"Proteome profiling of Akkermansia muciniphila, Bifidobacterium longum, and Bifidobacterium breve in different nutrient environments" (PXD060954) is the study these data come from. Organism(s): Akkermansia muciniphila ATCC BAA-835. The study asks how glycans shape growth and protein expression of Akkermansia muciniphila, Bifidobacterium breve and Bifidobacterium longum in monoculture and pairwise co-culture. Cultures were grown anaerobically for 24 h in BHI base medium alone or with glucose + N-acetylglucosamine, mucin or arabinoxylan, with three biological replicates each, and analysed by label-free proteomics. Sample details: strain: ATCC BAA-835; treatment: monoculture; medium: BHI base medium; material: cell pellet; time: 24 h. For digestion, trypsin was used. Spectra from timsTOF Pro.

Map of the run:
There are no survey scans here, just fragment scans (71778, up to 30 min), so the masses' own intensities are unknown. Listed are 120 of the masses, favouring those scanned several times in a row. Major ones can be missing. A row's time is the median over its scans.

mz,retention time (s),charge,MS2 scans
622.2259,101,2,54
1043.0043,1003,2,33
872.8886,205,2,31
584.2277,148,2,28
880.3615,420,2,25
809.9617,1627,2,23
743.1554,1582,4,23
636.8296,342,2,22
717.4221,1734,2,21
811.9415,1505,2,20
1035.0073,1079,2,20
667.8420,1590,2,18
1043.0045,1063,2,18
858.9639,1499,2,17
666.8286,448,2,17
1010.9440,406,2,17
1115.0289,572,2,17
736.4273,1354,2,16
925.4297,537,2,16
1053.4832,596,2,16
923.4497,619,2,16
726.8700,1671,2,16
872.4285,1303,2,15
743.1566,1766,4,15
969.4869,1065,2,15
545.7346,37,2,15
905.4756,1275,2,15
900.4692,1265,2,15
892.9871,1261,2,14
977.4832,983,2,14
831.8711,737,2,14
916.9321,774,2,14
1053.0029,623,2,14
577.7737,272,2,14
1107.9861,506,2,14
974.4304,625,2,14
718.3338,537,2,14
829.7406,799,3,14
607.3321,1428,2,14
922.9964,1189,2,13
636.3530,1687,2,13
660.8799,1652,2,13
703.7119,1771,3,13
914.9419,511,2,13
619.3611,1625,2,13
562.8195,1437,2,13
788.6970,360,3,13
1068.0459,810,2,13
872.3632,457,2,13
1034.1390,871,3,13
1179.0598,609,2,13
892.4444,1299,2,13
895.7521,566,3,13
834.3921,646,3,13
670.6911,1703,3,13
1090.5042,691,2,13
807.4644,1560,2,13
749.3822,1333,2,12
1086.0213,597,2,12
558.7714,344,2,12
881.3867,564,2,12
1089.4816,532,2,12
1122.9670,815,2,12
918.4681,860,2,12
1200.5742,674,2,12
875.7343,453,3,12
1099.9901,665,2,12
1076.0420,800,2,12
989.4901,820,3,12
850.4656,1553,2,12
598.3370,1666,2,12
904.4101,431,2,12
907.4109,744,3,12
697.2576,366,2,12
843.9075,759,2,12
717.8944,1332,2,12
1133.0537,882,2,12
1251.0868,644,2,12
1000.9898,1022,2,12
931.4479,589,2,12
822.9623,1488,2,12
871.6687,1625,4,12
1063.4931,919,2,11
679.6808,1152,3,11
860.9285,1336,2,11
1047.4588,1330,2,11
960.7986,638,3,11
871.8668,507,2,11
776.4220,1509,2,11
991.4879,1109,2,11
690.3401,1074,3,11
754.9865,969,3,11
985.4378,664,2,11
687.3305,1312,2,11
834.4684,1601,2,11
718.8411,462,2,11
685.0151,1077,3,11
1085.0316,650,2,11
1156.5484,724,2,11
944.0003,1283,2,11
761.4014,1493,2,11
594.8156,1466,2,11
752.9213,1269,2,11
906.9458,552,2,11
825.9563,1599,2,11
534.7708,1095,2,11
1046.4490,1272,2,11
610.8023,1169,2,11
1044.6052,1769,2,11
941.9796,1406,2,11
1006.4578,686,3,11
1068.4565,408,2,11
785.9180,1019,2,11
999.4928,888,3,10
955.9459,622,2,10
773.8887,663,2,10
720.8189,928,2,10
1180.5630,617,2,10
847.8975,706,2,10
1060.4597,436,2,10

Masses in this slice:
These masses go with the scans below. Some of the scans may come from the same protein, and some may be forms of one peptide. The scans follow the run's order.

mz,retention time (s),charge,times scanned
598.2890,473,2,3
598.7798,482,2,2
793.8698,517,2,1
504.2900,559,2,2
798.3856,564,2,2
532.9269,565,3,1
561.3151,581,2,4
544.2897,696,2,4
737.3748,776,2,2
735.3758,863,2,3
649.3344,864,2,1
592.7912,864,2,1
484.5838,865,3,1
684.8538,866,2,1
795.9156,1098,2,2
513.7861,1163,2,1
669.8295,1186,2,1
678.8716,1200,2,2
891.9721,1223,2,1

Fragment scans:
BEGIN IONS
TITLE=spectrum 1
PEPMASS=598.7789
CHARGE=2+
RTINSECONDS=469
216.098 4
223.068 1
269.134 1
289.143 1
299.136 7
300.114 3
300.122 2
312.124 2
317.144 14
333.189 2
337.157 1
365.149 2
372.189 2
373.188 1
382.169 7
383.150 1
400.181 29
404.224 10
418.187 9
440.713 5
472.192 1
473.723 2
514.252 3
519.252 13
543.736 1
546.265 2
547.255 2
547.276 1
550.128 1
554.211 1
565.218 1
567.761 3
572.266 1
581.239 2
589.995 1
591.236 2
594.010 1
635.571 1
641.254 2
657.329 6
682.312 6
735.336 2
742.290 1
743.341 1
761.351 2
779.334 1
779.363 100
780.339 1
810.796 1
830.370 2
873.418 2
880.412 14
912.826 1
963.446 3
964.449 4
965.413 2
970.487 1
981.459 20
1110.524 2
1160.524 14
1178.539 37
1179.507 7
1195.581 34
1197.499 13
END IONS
Explained peaks: 333.189 = y3 | 404.224 = y4 | 519.252 = y5 | 682.312 = y6 | 779.363 = y7 | 880.412 = y8 | 440.713 = y8++ | 981.459 = y9 | 216.098 = b2 | 317.144 = b3 | 418.187 = b4 | 965.413 = b9 | 761.351 = y7-H2O | 963.446 = y9-H2O | 964.449 = y9-NH3 | 546.265 = y10-H2O++ | 299.136 = b3-H2O | 300.122 = b3-NH3 | 400.181 = b4-H2O
Shortlist: {"SQTTPYN(deam)ATGR": 0.99}

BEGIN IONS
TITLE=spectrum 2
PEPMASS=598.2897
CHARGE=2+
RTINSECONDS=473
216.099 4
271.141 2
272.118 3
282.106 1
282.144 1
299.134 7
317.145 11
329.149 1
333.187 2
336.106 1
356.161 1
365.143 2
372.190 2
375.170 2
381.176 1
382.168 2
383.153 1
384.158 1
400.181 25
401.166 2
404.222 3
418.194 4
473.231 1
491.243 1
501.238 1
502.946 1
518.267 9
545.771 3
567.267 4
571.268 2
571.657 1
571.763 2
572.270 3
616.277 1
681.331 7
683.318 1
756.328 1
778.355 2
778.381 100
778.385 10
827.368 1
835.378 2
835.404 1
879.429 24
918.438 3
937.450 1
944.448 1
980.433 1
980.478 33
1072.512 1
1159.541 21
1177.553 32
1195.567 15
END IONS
Relative to scan 1, this peptide measures about 0.98 Da lighter. The peaks in common include scan 1's b2, b3, b4, y3 and y4. Moved by the same mass: scan 1's y5 to 518.267, y6 to 681.331, y7 to 778.385, y8 to 879.429, y9 to 980.478.
Explained peaks: 333.187 = y3 | 404.222 = y4 | 518.267 = y5 | 681.331 = y6 | 778.385 = y7 | 879.429 = y8 | 980.478 = y9 | 216.099 = b2 | 317.145 = b3 | 418.194 = b4 | 501.238 = y5-NH3 | 545.771 = y10-H2O++ | 299.134 = b3-H2O | 400.181 = b4-H2O | 401.166 = b4-NH3 | 1195.567 = precursor
Shortlist: {"SQTTPYNATGR": 0.99}

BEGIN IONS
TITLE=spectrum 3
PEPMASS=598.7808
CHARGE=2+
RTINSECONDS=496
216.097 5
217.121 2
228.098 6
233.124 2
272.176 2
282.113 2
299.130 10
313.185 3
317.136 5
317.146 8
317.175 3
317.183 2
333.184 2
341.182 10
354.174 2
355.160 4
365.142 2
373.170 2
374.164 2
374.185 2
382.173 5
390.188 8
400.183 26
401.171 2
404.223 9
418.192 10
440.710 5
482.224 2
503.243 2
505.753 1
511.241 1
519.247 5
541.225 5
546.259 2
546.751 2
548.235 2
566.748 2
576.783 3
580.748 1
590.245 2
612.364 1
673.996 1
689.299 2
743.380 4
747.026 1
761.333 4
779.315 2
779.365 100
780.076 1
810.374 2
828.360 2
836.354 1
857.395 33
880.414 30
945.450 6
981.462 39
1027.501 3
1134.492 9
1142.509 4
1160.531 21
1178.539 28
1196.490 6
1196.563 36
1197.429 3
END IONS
Same precursor as scan 1 and at about the same time. Shared peaks include that scan's b4, y3, y4, y5, y7, y8, y8++ and y9.
Explained peaks: 333.184 = y3 | 404.223 = y4 | 519.247 = y5 | 779.365 = y7 | 390.188 = y7++ | 880.414 = y8 | 440.710 = y8++ | 981.462 = y9 | 216.097 = b2 | 317.146 = b3 | 418.192 = b4 | 482.224 = y9-H2O++ | 546.259 = y10-H2O++ | 546.751 = y10-NH3++ | 299.130 = b3-H2O | 400.183 = b4-H2O | 548.235 = int(PYN(deam)AT)
Shortlist: {"SQTTPYN(deam)ATGR": 0.99}

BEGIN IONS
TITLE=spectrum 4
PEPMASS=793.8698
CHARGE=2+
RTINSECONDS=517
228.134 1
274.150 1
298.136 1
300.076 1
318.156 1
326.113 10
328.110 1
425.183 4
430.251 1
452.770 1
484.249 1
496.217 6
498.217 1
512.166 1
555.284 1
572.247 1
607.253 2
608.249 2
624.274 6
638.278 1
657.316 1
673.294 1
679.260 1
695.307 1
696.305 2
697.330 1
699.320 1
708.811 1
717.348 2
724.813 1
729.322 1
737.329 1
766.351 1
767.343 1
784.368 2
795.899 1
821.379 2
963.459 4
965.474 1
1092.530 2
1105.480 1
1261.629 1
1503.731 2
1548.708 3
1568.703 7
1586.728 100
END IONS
Explained peaks: 326.113 = y2 | 425.183 = y3 | 496.217 = y4 | 624.274 = y5 | 695.307 = y6 | 766.351 = y7 | 708.811 = y14++ | 737.329 = y15++ | 484.249 = b6 | 555.284 = b7 | 821.379 = b9 | 963.459 = b11 | 1261.629 = b14 | 607.253 = y5-NH3 | 1586.728 = precursor
Shortlist: {"LGQGGAAEHAAQAVC(triox)R": 0.90}

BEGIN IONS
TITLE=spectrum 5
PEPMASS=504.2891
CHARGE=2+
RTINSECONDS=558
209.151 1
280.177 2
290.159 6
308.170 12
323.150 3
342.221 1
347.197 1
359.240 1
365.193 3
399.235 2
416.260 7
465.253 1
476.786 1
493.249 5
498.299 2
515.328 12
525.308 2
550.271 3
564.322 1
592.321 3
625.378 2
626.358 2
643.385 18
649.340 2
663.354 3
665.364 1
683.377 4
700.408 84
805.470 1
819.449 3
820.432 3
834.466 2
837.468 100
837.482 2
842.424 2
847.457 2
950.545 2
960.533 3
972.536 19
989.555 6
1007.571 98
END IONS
Explained peaks: 359.240 = y3 | 416.260 = y4 | 515.328 = y5 | 643.385 = y6 | 700.408 = y7 | 837.468 = y8 | 950.545 = y9 | 308.170 = b3 | 365.193 = b4 | 493.249 = b5 | 592.321 = b6 | 649.340 = b7 | 399.235 = y4-NH3 | 498.299 = y5-NH3 | 626.358 = y6-NH3 | 683.377 = y7-NH3 | 820.432 = y8-NH3 | 290.159 = b3-H2O | 280.177 = a3 | 465.253 = a5 | 564.322 = a6 | 1007.571 = precursor
Shortlist: {"GIHGQVGAIR": 0.99}

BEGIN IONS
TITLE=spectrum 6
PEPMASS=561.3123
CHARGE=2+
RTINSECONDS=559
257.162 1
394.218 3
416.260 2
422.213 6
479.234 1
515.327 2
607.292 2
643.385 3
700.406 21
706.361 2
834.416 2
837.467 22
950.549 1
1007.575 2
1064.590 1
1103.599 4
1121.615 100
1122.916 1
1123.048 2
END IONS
Relative to scan 5, this peptide measures about 114.05 Da heavier. Recurring here: that scan's y4, y5, y6, y7, y8 and y9. Shifted by that mass: scan 5's b3 to 422.213 (b5 here), b4 to 479.234 (b6 here), b5 to 607.292 (b7 here), b6 to 706.361 (b8 here).
Explained peaks: 416.260 = y4 | 515.327 = y5 | 643.385 = y6 | 700.406 = y7 | 837.467 = y8 | 950.549 = y9 | 1007.575 = y10 | 1064.590 = y11 | 422.213 = b5 | 479.234 = b6 | 607.292 = b7 | 706.361 = b8 | 834.416 = b10 | 394.218 = a5 | 1121.615 = precursor
Shortlist: {"GGGIHGQVGAIR": 0.99}

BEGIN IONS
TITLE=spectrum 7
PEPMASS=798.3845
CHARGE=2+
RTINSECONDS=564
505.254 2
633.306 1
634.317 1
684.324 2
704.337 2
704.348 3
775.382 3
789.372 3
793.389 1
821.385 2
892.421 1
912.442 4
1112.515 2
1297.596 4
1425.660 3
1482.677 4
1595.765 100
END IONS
Relative to scan 4, this peptide measures about 9.03 Da heavier. Shared peaks include that scan's b9. Shifted by that mass: that scan's y4 to 505.254, y5 to 633.306, y6 to 704.348, y7 to 775.382.
Explained peaks: 505.254 = y4 | 633.306 = y5 | 704.348 = y6 | 775.382 = y7 | 912.442 = y8 | 1112.515 = y10 | 1297.596 = y13 | 1425.660 = y14 | 1482.677 = y15 | 684.324 = b8 | 821.385 = b9 | 892.421 = b10 | 704.337 = y14-H2O++ | 793.389 = a9 | 789.372 = precursor-H2O++ | 1595.765 = precursor
Shortlist: {"LGQGGAAEHAAQAVC(cam)R": 0.99}

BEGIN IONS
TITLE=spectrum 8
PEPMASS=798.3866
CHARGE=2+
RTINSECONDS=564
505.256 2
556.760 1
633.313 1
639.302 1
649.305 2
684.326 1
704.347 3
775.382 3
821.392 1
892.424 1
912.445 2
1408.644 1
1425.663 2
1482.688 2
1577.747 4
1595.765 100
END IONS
Same precursor as scan 7 and at about the same time. Recurring here: scan 7's b10, y4, y5, y6, y7, y8, y14 and y15.
Explained peaks: 505.256 = y4 | 633.313 = y5 | 704.347 = y6 | 775.382 = y7 | 912.445 = y8 | 556.760 = y10++ | 649.305 = y13++ | 1425.663 = y14 | 1482.688 = y15 | 684.326 = b8 | 821.392 = b9 | 892.424 = b10 | 1408.644 = y14-NH3 | 1595.765 = precursor
Shortlist: {"LGQGGAAEHAAQAVC(cam)R": 0.99}

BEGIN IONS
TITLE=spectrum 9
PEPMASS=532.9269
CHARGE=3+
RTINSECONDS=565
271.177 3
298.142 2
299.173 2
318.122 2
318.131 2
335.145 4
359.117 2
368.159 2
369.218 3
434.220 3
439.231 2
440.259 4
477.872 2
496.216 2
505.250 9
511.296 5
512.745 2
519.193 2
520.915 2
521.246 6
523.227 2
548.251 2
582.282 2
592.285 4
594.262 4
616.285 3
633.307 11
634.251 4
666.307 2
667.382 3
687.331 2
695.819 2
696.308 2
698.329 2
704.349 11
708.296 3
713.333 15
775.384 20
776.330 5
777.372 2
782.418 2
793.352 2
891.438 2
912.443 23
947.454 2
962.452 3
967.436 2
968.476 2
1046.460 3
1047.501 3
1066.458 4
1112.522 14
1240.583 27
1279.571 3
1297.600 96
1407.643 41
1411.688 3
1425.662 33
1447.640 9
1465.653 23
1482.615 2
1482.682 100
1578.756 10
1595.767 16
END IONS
Explained peaks: 335.145 = y2 | 434.220 = y3 | 505.250 = y4 | 633.307 = y5 | 704.349 = y6 | 775.384 = y7 | 912.443 = y8 | 521.246 = y9++ | 1112.522 = y10 | 592.285 = y11++ | 1240.583 = y12 | 1297.600 = y13 | 1425.662 = y14 | 713.333 = y14++ | 1482.682 = y15 | 299.173 = b3 | 318.122 = y2-NH3 | 616.285 = y5-NH3 | 548.251 = y10-NH3++ | 1407.643 = y14-H2O | 1465.653 = y15-NH3 | 271.177 = a3 | 1595.767 = precursor
Shortlist: {"LGQGGAAEHAAQAVC(cam)R isolated at M+1": 0.99}

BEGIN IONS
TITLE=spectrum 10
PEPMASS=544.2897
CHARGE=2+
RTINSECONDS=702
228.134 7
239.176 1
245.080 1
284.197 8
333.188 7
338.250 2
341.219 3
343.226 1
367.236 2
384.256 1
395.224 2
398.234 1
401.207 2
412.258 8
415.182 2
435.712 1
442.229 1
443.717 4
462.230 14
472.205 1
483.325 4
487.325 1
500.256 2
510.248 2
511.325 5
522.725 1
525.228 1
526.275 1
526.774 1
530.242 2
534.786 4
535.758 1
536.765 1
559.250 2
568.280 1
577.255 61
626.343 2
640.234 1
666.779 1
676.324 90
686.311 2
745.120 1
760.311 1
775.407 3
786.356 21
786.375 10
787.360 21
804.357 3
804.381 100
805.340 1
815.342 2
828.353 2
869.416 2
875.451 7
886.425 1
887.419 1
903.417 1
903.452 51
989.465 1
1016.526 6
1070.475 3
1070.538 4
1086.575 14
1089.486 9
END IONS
Explained peaks: 333.188 = y3 | 462.230 = y4 | 577.255 = y5 | 676.324 = y6 | 804.381 = y7 | 903.452 = y8 | 1016.526 = y9 | 284.197 = b3 | 412.258 = b4 | 511.325 = b5 | 626.343 = b6 | 559.250 = y5-H2O | 786.375 = y7-H2O | 787.360 = y7-NH3 | 886.425 = y8-NH3 | 443.717 = y8-NH3++ | 500.256 = y9-NH3++ | 395.224 = b4-NH3 | 483.325 = a5 | 228.134 = int(VQ) | 341.219 = int(LVQ) | 415.182 = int(VDEA) | 442.229 = int(VQVD) | 472.205 = int(QVDE)
Shortlist: {"ALVQVDEASR": 0.99}

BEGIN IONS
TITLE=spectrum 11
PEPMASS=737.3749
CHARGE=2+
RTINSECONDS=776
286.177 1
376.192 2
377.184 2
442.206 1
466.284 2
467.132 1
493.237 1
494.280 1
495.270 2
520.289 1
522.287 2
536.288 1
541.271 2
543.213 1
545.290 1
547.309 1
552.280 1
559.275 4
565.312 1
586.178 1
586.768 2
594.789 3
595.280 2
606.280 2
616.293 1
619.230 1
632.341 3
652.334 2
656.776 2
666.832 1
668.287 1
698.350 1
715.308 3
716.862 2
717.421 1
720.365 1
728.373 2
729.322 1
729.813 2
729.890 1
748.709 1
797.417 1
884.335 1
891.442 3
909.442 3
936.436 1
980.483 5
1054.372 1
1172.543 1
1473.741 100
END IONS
Explained peaks: 376.192 = y4 | 606.280 = y6 | 909.442 = y8 | 980.483 = y9 | 559.275 = y10++ | 594.789 = y11++ | 286.177 = b3 | 494.280 = b5 | 565.312 = b6 | 891.442 = y8-H2O | 547.309 = b6-H2O | 728.373 = precursor-H2O++ | 1473.741 = precursor
Shortlist: {"TAIAHAW(kyn)LTEGSGR": 0.40}

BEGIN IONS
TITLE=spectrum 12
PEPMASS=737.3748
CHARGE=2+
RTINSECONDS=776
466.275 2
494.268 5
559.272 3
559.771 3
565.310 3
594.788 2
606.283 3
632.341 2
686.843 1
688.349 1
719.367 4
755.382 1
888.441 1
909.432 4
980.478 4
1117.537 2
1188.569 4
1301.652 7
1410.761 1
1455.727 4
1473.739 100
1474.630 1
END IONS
Explained peaks: 606.283 = y6 | 719.367 = y7 | 909.432 = y8 | 980.478 = y9 | 1117.537 = y10 | 559.272 = y10++ | 1188.569 = y11 | 594.788 = y11++ | 1301.652 = y12 | 686.843 = y13++ | 494.268 = b5 | 565.310 = b6 | 755.382 = b7 | 466.275 = a5 | 1473.739 = precursor | 559.771 = y10++ isotope
Shortlist: {"TAIAHAW(kyn)LTEGSGR": 0.90}

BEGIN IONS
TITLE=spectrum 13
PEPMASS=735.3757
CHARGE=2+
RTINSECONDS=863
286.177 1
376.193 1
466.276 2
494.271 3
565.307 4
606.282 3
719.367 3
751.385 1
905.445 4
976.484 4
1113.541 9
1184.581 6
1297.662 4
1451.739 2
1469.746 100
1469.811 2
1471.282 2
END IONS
Against scan 12, the neutral mass is about 4.00 Da lighter. The peaks in common include scan 12's b5, b6, y6 and y7. Shifted by that mass: that scan's b7 to 751.385, y8 to 905.445, y9 to 976.484, y10 to 1113.541, y11 to 1184.581.
Explained peaks: 376.193 = y4 | 606.282 = y6 | 719.367 = y7 | 905.445 = y8 | 976.484 = y9 | 1113.541 = y10 | 1184.581 = y11 | 1297.662 = y12 | 286.177 = b3 | 494.271 = b5 | 565.307 = b6 | 751.385 = b7 | 466.276 = a5 | 1469.746 = precursor
Shortlist: {"TAIAHAWLTEGSGR": 0.99}

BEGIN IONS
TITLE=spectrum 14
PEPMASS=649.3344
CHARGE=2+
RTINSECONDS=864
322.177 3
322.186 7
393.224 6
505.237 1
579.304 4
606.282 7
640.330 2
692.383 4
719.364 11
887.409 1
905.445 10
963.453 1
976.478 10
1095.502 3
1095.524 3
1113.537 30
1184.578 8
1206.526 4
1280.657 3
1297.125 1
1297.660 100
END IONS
Compared with scan 13, the neutral mass is about 172.08 Da lighter. Shared peaks include scan 13's y6, y7, y8, y9, y10 and y11. Moved by the same mass: scan 13's b5 to 322.186 (b3 here), b6 to 393.224 (b4 here), b7 to 579.304 (b5 here).
Explained peaks: 505.237 = y5 | 606.282 = y6 | 719.364 = y7 | 905.445 = y8 | 976.478 = y9 | 1113.537 = y10 | 1184.578 = y11 | 322.186 = b3 | 393.224 = b4 | 579.304 = b5 | 692.383 = b6 | 1095.524 = y10-H2O | 640.330 = precursor-H2O++ | 1297.660 = precursor
Shortlist: {"IAHAWLTEGSGR": 0.99}

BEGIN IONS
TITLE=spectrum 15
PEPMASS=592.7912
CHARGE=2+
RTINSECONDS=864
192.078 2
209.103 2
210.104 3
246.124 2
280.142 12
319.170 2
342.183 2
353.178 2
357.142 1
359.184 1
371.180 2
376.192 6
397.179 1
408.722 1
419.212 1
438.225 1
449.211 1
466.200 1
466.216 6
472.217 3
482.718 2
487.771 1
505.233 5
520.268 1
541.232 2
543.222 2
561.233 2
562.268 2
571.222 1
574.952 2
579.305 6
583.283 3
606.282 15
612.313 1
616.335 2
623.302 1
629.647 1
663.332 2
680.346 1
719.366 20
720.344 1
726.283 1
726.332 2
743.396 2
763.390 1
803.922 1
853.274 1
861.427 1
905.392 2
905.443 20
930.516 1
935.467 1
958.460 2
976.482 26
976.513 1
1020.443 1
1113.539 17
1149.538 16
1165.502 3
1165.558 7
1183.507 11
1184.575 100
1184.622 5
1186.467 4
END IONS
Relative to scan 14, this peptide measures about 113.09 Da lighter. The peaks in common include scan 14's y5, y6, y7, y8, y9 and y10. Moved by the same mass: scan 14's b3 to 209.103 (b2 here), b4 to 280.142 (b3 here), b5 to 466.216 (b4 here), b6 to 579.305 (b5 here).
Explained peaks: 319.170 = y3 | 376.192 = y4 | 505.233 = y5 | 606.282 = y6 | 719.366 = y7 | 905.443 = y8 | 976.482 = y9 | 1113.539 = y10 | 209.103 = b2 | 280.142 = b3 | 466.216 = b4 | 579.305 = b5 | 680.346 = b6 | 958.460 = y9-H2O | 438.225 = a4 | 1184.575 = precursor
Shortlist: {"AHAWLTEGSGR": 0.99}

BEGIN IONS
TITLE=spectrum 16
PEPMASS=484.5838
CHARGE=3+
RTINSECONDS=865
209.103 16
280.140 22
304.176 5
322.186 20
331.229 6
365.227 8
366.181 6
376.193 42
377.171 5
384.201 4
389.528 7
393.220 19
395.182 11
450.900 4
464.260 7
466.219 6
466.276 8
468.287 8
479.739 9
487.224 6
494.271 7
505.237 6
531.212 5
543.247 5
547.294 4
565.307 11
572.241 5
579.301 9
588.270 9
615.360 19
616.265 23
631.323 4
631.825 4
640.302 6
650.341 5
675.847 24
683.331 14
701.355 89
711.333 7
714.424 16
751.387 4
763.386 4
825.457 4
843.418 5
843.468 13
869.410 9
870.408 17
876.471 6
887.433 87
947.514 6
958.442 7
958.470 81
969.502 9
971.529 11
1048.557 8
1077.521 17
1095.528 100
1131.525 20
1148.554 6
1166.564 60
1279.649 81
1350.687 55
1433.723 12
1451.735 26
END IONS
Relative to scan 13, the neutral mass is about 18.01 Da lighter. Recurring here: scan 13's b5, b6, b7 and y4. Shifted by that mass: scan 13's y6 to 588.270, y7 to 701.355, y8 to 887.433, y9 to 958.470, y10 to 1095.528.
Explained peaks: 376.193 = y4 | 505.237 = y5 | 588.270 = y6 | 701.355 = y7 | 887.433 = y8 | 958.470 = y9 | 479.739 = y9++ | 1095.528 = y10 | 1166.564 = y11 | 389.528 = y11+++ | 1279.649 = y12 | 1350.687 = y13 | 675.847 = y13++ | 450.900 = y13+++ | 494.271 = b5 | 565.307 = b6 | 751.387 = b7 | 947.514 = b9 | 487.224 = y5-H2O | 870.408 = y8-NH3 | 1077.521 = y10-H2O | 1148.554 = y11-H2O | 631.323 = y12-H2O++ | 547.294 = b6-H2O | 466.276 = a5 | 1451.735 = precursor | 209.103 = int(AH) | 280.140 = int(AHA) | 322.186 = int(IAH) | 393.220 = int(AIAH) | 395.182 = int(HAW) | 466.219 = int(AHAW) | 631.825 = y12-H2O++ isotope
Shortlist: {"TAIAHAWLT(-h2o)EGSGR": 0.85}

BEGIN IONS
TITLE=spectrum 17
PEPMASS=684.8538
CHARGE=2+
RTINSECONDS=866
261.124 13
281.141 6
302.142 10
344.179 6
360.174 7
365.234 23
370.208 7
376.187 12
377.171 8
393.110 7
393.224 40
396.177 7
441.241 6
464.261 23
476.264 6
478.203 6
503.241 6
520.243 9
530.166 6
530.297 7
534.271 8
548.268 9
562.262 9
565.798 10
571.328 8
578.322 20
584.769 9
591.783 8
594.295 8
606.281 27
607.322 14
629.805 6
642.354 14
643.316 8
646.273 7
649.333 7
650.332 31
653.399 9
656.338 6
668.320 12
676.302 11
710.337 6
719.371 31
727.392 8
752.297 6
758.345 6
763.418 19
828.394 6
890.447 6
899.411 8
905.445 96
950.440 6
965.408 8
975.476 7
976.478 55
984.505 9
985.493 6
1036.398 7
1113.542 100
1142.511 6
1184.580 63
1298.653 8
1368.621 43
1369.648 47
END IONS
Relative to scan 14, this peptide measures about 71.04 Da heavier. Shared peaks include that scan's y6, y7, y8, y9, y10 and y11. Shifted by that mass: scan 14's b3 to 393.224 (b4 here), b4 to 464.261 (b5 here), b5 to 650.332 (b6 here), b6 to 763.418 (b7 here).
Explained peaks: 376.187 = y4 | 606.281 = y6 | 719.371 = y7 | 905.445 = y8 | 976.478 = y9 | 1113.542 = y10 | 1184.580 = y11 | 649.333 = y12++ | 393.224 = b4 | 464.261 = b5 | 650.332 = b6 | 763.418 = b7 | 302.142 = y3-NH3 | 548.268 = y10-H2O++ | 344.179 = int(LTE)
Shortlist: {"AIAHAWLTEGSGR": 0.99}

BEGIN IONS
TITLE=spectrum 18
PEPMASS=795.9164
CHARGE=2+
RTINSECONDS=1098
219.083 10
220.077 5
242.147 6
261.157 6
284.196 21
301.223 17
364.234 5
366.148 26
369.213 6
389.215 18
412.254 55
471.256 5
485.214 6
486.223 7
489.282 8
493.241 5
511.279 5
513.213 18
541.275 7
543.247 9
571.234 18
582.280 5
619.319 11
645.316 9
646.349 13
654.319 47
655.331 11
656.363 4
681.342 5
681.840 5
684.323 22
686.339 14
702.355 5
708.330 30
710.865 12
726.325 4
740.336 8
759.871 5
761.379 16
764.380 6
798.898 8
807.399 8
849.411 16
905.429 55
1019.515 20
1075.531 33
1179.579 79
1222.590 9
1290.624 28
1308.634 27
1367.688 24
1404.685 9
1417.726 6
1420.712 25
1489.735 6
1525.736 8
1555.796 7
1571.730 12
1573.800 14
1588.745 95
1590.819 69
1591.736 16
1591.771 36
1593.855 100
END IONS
Explained peaks: 261.157 = y2 | 493.241 = y4 | 708.330 = y6 | 807.399 = y7 | 1179.579 = y10 | 654.319 = y11++ | 1420.712 = y12 | 710.865 = y12++ | 284.196 = b3 | 412.254 = b4 | 1290.624 = y11-NH3 | 645.316 = y11-H2O++ | 702.355 = y12-NH3++ | 1590.819 = precursor
Shortlist: {"AVLQPFQVTNTMNK": 0.99}

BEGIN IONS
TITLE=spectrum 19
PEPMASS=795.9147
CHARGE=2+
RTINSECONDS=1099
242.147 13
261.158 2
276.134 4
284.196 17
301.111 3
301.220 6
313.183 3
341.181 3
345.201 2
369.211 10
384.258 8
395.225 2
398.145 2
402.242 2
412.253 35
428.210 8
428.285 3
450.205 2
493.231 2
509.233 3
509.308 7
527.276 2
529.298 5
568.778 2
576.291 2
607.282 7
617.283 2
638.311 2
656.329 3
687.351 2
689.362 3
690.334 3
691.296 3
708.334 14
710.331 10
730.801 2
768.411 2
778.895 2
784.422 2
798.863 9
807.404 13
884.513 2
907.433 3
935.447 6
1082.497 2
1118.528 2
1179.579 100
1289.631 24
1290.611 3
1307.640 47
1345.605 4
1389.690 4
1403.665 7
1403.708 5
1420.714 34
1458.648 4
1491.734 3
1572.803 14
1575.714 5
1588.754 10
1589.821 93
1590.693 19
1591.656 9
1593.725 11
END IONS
Same precursor as scan 18 and at about the same time. Recurring here: scan 18's b3, b4, y2, y6, y7, y10 and y12.
Explained peaks: 261.158 = y2 | 607.282 = y5 | 708.334 = y6 | 807.404 = y7 | 935.447 = y8 | 1179.579 = y10 | 1307.640 = y11 | 1420.714 = y12 | 284.196 = b3 | 412.253 = b4 | 509.308 = b5 | 784.422 = b7 | 690.334 = y6-H2O | 691.296 = y6-NH3 | 1289.631 = y11-H2O | 1290.611 = y11-NH3 | 1403.708 = y12-NH3 | 395.225 = b4-NH3 | 384.258 = a4 | 242.147 = int(LQ) | 276.134 = int(FQ)
Shortlist: {"AVLQPFQVTNTMNK": 0.99}

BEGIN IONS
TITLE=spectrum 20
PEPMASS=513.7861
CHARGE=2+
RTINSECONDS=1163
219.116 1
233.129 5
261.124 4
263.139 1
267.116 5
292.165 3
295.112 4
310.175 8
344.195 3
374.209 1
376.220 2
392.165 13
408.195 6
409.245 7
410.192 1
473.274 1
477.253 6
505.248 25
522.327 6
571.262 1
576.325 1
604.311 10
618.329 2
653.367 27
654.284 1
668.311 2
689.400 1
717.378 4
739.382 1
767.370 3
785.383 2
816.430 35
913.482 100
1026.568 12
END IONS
Explained peaks: 310.175 = y2 | 409.245 = y3 | 522.327 = y4 | 653.367 = y5 | 816.430 = y6 | 913.482 = y7 | 374.209 = b3 | 505.248 = b4 | 618.329 = b5 | 292.165 = y2-H2O | 477.253 = a4 | 1026.568 = precursor | 233.129 = int(PY-CO) | 261.124 = int(PY) | 263.139 = int(VY) | 267.116 = int(YM-CO) | 295.112 = int(YM) | 376.220 = int(LVY) | 392.165 = int(PYM) | 408.195 = int(YML) | 604.311 = int(PYMLV)
Shortlist: {"LPYMLVYK": 0.99}

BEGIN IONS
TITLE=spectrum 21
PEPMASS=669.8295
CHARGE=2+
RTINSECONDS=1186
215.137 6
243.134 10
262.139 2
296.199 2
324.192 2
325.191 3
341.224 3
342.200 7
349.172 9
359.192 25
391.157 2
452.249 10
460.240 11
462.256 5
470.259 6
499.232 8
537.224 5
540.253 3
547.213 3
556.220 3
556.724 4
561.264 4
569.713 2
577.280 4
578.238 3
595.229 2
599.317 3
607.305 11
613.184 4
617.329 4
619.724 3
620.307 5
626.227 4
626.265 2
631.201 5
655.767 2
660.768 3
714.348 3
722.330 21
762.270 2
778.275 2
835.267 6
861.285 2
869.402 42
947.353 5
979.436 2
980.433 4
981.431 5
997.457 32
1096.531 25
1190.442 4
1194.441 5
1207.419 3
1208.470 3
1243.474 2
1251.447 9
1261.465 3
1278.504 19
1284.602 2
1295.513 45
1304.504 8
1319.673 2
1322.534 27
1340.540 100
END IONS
Explained peaks: 262.139 = y2 | 359.192 = y3 | 460.240 = y4 | 607.305 = y5 | 722.330 = y6 | 869.402 = y7 | 997.457 = y8 | 499.232 = y8++ | 1096.531 = y9 | 243.134 = b2 | 342.200 = b3 | 470.259 = b4 | 617.329 = b5 | 979.436 = y8-H2O | 980.433 = y8-NH3 | 540.253 = y9-NH3++ | 324.192 = b3-H2O | 452.249 = b4-H2O | 599.317 = b5-H2O | 714.348 = b6-H2O | 215.137 = a2 | 391.157 = int(QFD)
Shortlist: {"ELVQFDFTPDK": 0.99}

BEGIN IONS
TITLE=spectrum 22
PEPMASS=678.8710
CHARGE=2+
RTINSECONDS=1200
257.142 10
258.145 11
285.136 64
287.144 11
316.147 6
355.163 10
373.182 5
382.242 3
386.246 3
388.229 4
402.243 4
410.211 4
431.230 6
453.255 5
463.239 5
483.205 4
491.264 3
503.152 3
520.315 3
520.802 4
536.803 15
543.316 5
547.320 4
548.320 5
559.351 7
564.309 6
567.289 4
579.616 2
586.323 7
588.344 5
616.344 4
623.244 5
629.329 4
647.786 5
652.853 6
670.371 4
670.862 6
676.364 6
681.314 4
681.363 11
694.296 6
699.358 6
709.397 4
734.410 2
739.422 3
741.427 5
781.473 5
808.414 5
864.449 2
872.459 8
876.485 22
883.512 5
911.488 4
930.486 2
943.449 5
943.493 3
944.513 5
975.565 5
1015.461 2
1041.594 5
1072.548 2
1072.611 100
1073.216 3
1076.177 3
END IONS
Explained peaks: 388.229 = y3 | 616.344 = y5 | 876.485 = y7 | 975.565 = y8 | 1072.611 = y9 | 536.803 = y9++ | 285.136 = b2 | 463.239 = b4-H2O | 257.142 = a2 | 670.371 = precursor-NH3++ | 491.264 = int(FPVF) | 586.323 = int(PVFIE)
Shortlist: {"HFPVFIEVVNR": 0.98}

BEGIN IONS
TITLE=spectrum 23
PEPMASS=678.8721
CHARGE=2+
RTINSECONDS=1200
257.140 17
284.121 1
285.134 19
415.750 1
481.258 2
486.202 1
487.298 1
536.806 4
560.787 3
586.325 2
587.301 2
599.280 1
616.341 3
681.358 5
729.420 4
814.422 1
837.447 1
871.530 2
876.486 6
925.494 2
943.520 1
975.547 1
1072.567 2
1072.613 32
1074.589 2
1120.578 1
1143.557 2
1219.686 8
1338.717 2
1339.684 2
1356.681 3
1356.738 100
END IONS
The same precursor as scan 22 and at about the same time. Recurring here: scan 22's b2, y5, y7, y8, y9 and y9++.
Explained peaks: 487.298 = y4 | 616.341 = y5 | 729.420 = y6 | 876.486 = y7 | 975.547 = y8 | 1072.613 = y9 | 536.806 = y9++ | 1219.686 = y10 | 285.134 = b2 | 481.258 = b4 | 257.140 = a2 | 1356.738 = precursor | 586.325 = int(PVFIE)
Shortlist: {"HFPVFIEVVNR": 0.99}

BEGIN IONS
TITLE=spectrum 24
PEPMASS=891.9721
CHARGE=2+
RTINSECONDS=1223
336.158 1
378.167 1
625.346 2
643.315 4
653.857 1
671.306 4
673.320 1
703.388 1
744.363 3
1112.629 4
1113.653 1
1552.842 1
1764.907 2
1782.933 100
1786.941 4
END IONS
Explained peaks: 1112.629 = y10 | 625.346 = y11++ | 653.857 = y12++ | 703.388 = y13++ | 1552.842 = y14 | 378.167 = b3 | 671.306 = b6 | 643.315 = a6 | 1782.933 = precursor
Shortlist: {"TEFVGHPLVDEIASIR": 0.90}

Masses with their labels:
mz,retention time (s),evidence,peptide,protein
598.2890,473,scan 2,SQTTPYNATGR,rpsI
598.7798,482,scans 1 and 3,SQTTPYN(deam)ATGR,rpsI
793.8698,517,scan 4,LGQGGAAEHAAQAVC(triox)R,Lipid-A-disaccharide synthase (B2UP91)
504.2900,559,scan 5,GIHGQVGAIR,rpsI
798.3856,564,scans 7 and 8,LGQGGAAEHAAQAVC(cam)R,Lipid-A-disaccharide synthase (B2UP91)
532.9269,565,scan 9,LGQGGAAEHAAQAVC(cam)R isolated at M+1,Lipid-A-disaccharide synthase (B2UP91)
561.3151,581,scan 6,GGGIHGQVGAIR,rpsI
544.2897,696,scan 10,ALVQVDEASR,rpsI
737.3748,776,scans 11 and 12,TAIAHAW(kyn)LTEGSGR,rpsI
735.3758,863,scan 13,TAIAHAWLTEGSGR,rpsI
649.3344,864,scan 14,IAHAWLTEGSGR,rpsI
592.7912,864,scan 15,AHAWLTEGSGR,rpsI
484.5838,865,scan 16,TAIAHAWLT(-h2o)EGSGR,rpsI
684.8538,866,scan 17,AIAHAWLTEGSGR,rpsI
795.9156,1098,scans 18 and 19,AVLQPFQVTNTMNK,rpsI
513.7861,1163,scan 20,LPYMLVYK,Lipid-A-disaccharide synthase (B2UP91)
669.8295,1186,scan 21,ELVQFDFTPDK,Lipid-A-disaccharide synthase (B2UP91)
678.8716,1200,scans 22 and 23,HFPVFIEVVNR,Lipid-A-disaccharide synthase (B2UP91)
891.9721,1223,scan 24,TEFVGHPLVDEIASIR,Lipid-A-disaccharide synthase (B2UP91)

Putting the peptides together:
- Scans 1, 2, 3, 5, 6, 10, 12, 13, 14, 15, 16, 17, 18 and 19: 9 peptides of Small ribosomal subunit protein uS9 (rpsI, B2URH5). These scans cover residues 2-12, 15-28, 48-61, 70-81 and 87-96 of its 131 residues. Scan 11 may belong here too.
- Scans 4, 7, 8, 9, 20, 21, 22, 23 and 24: 5 peptides of Lipid-A-disaccharide synthase (Amuc_2052, B2UP91). These scans cover residues 161-176, 200-210, 280-287, 319-329 and 357-372 of its 376 residues.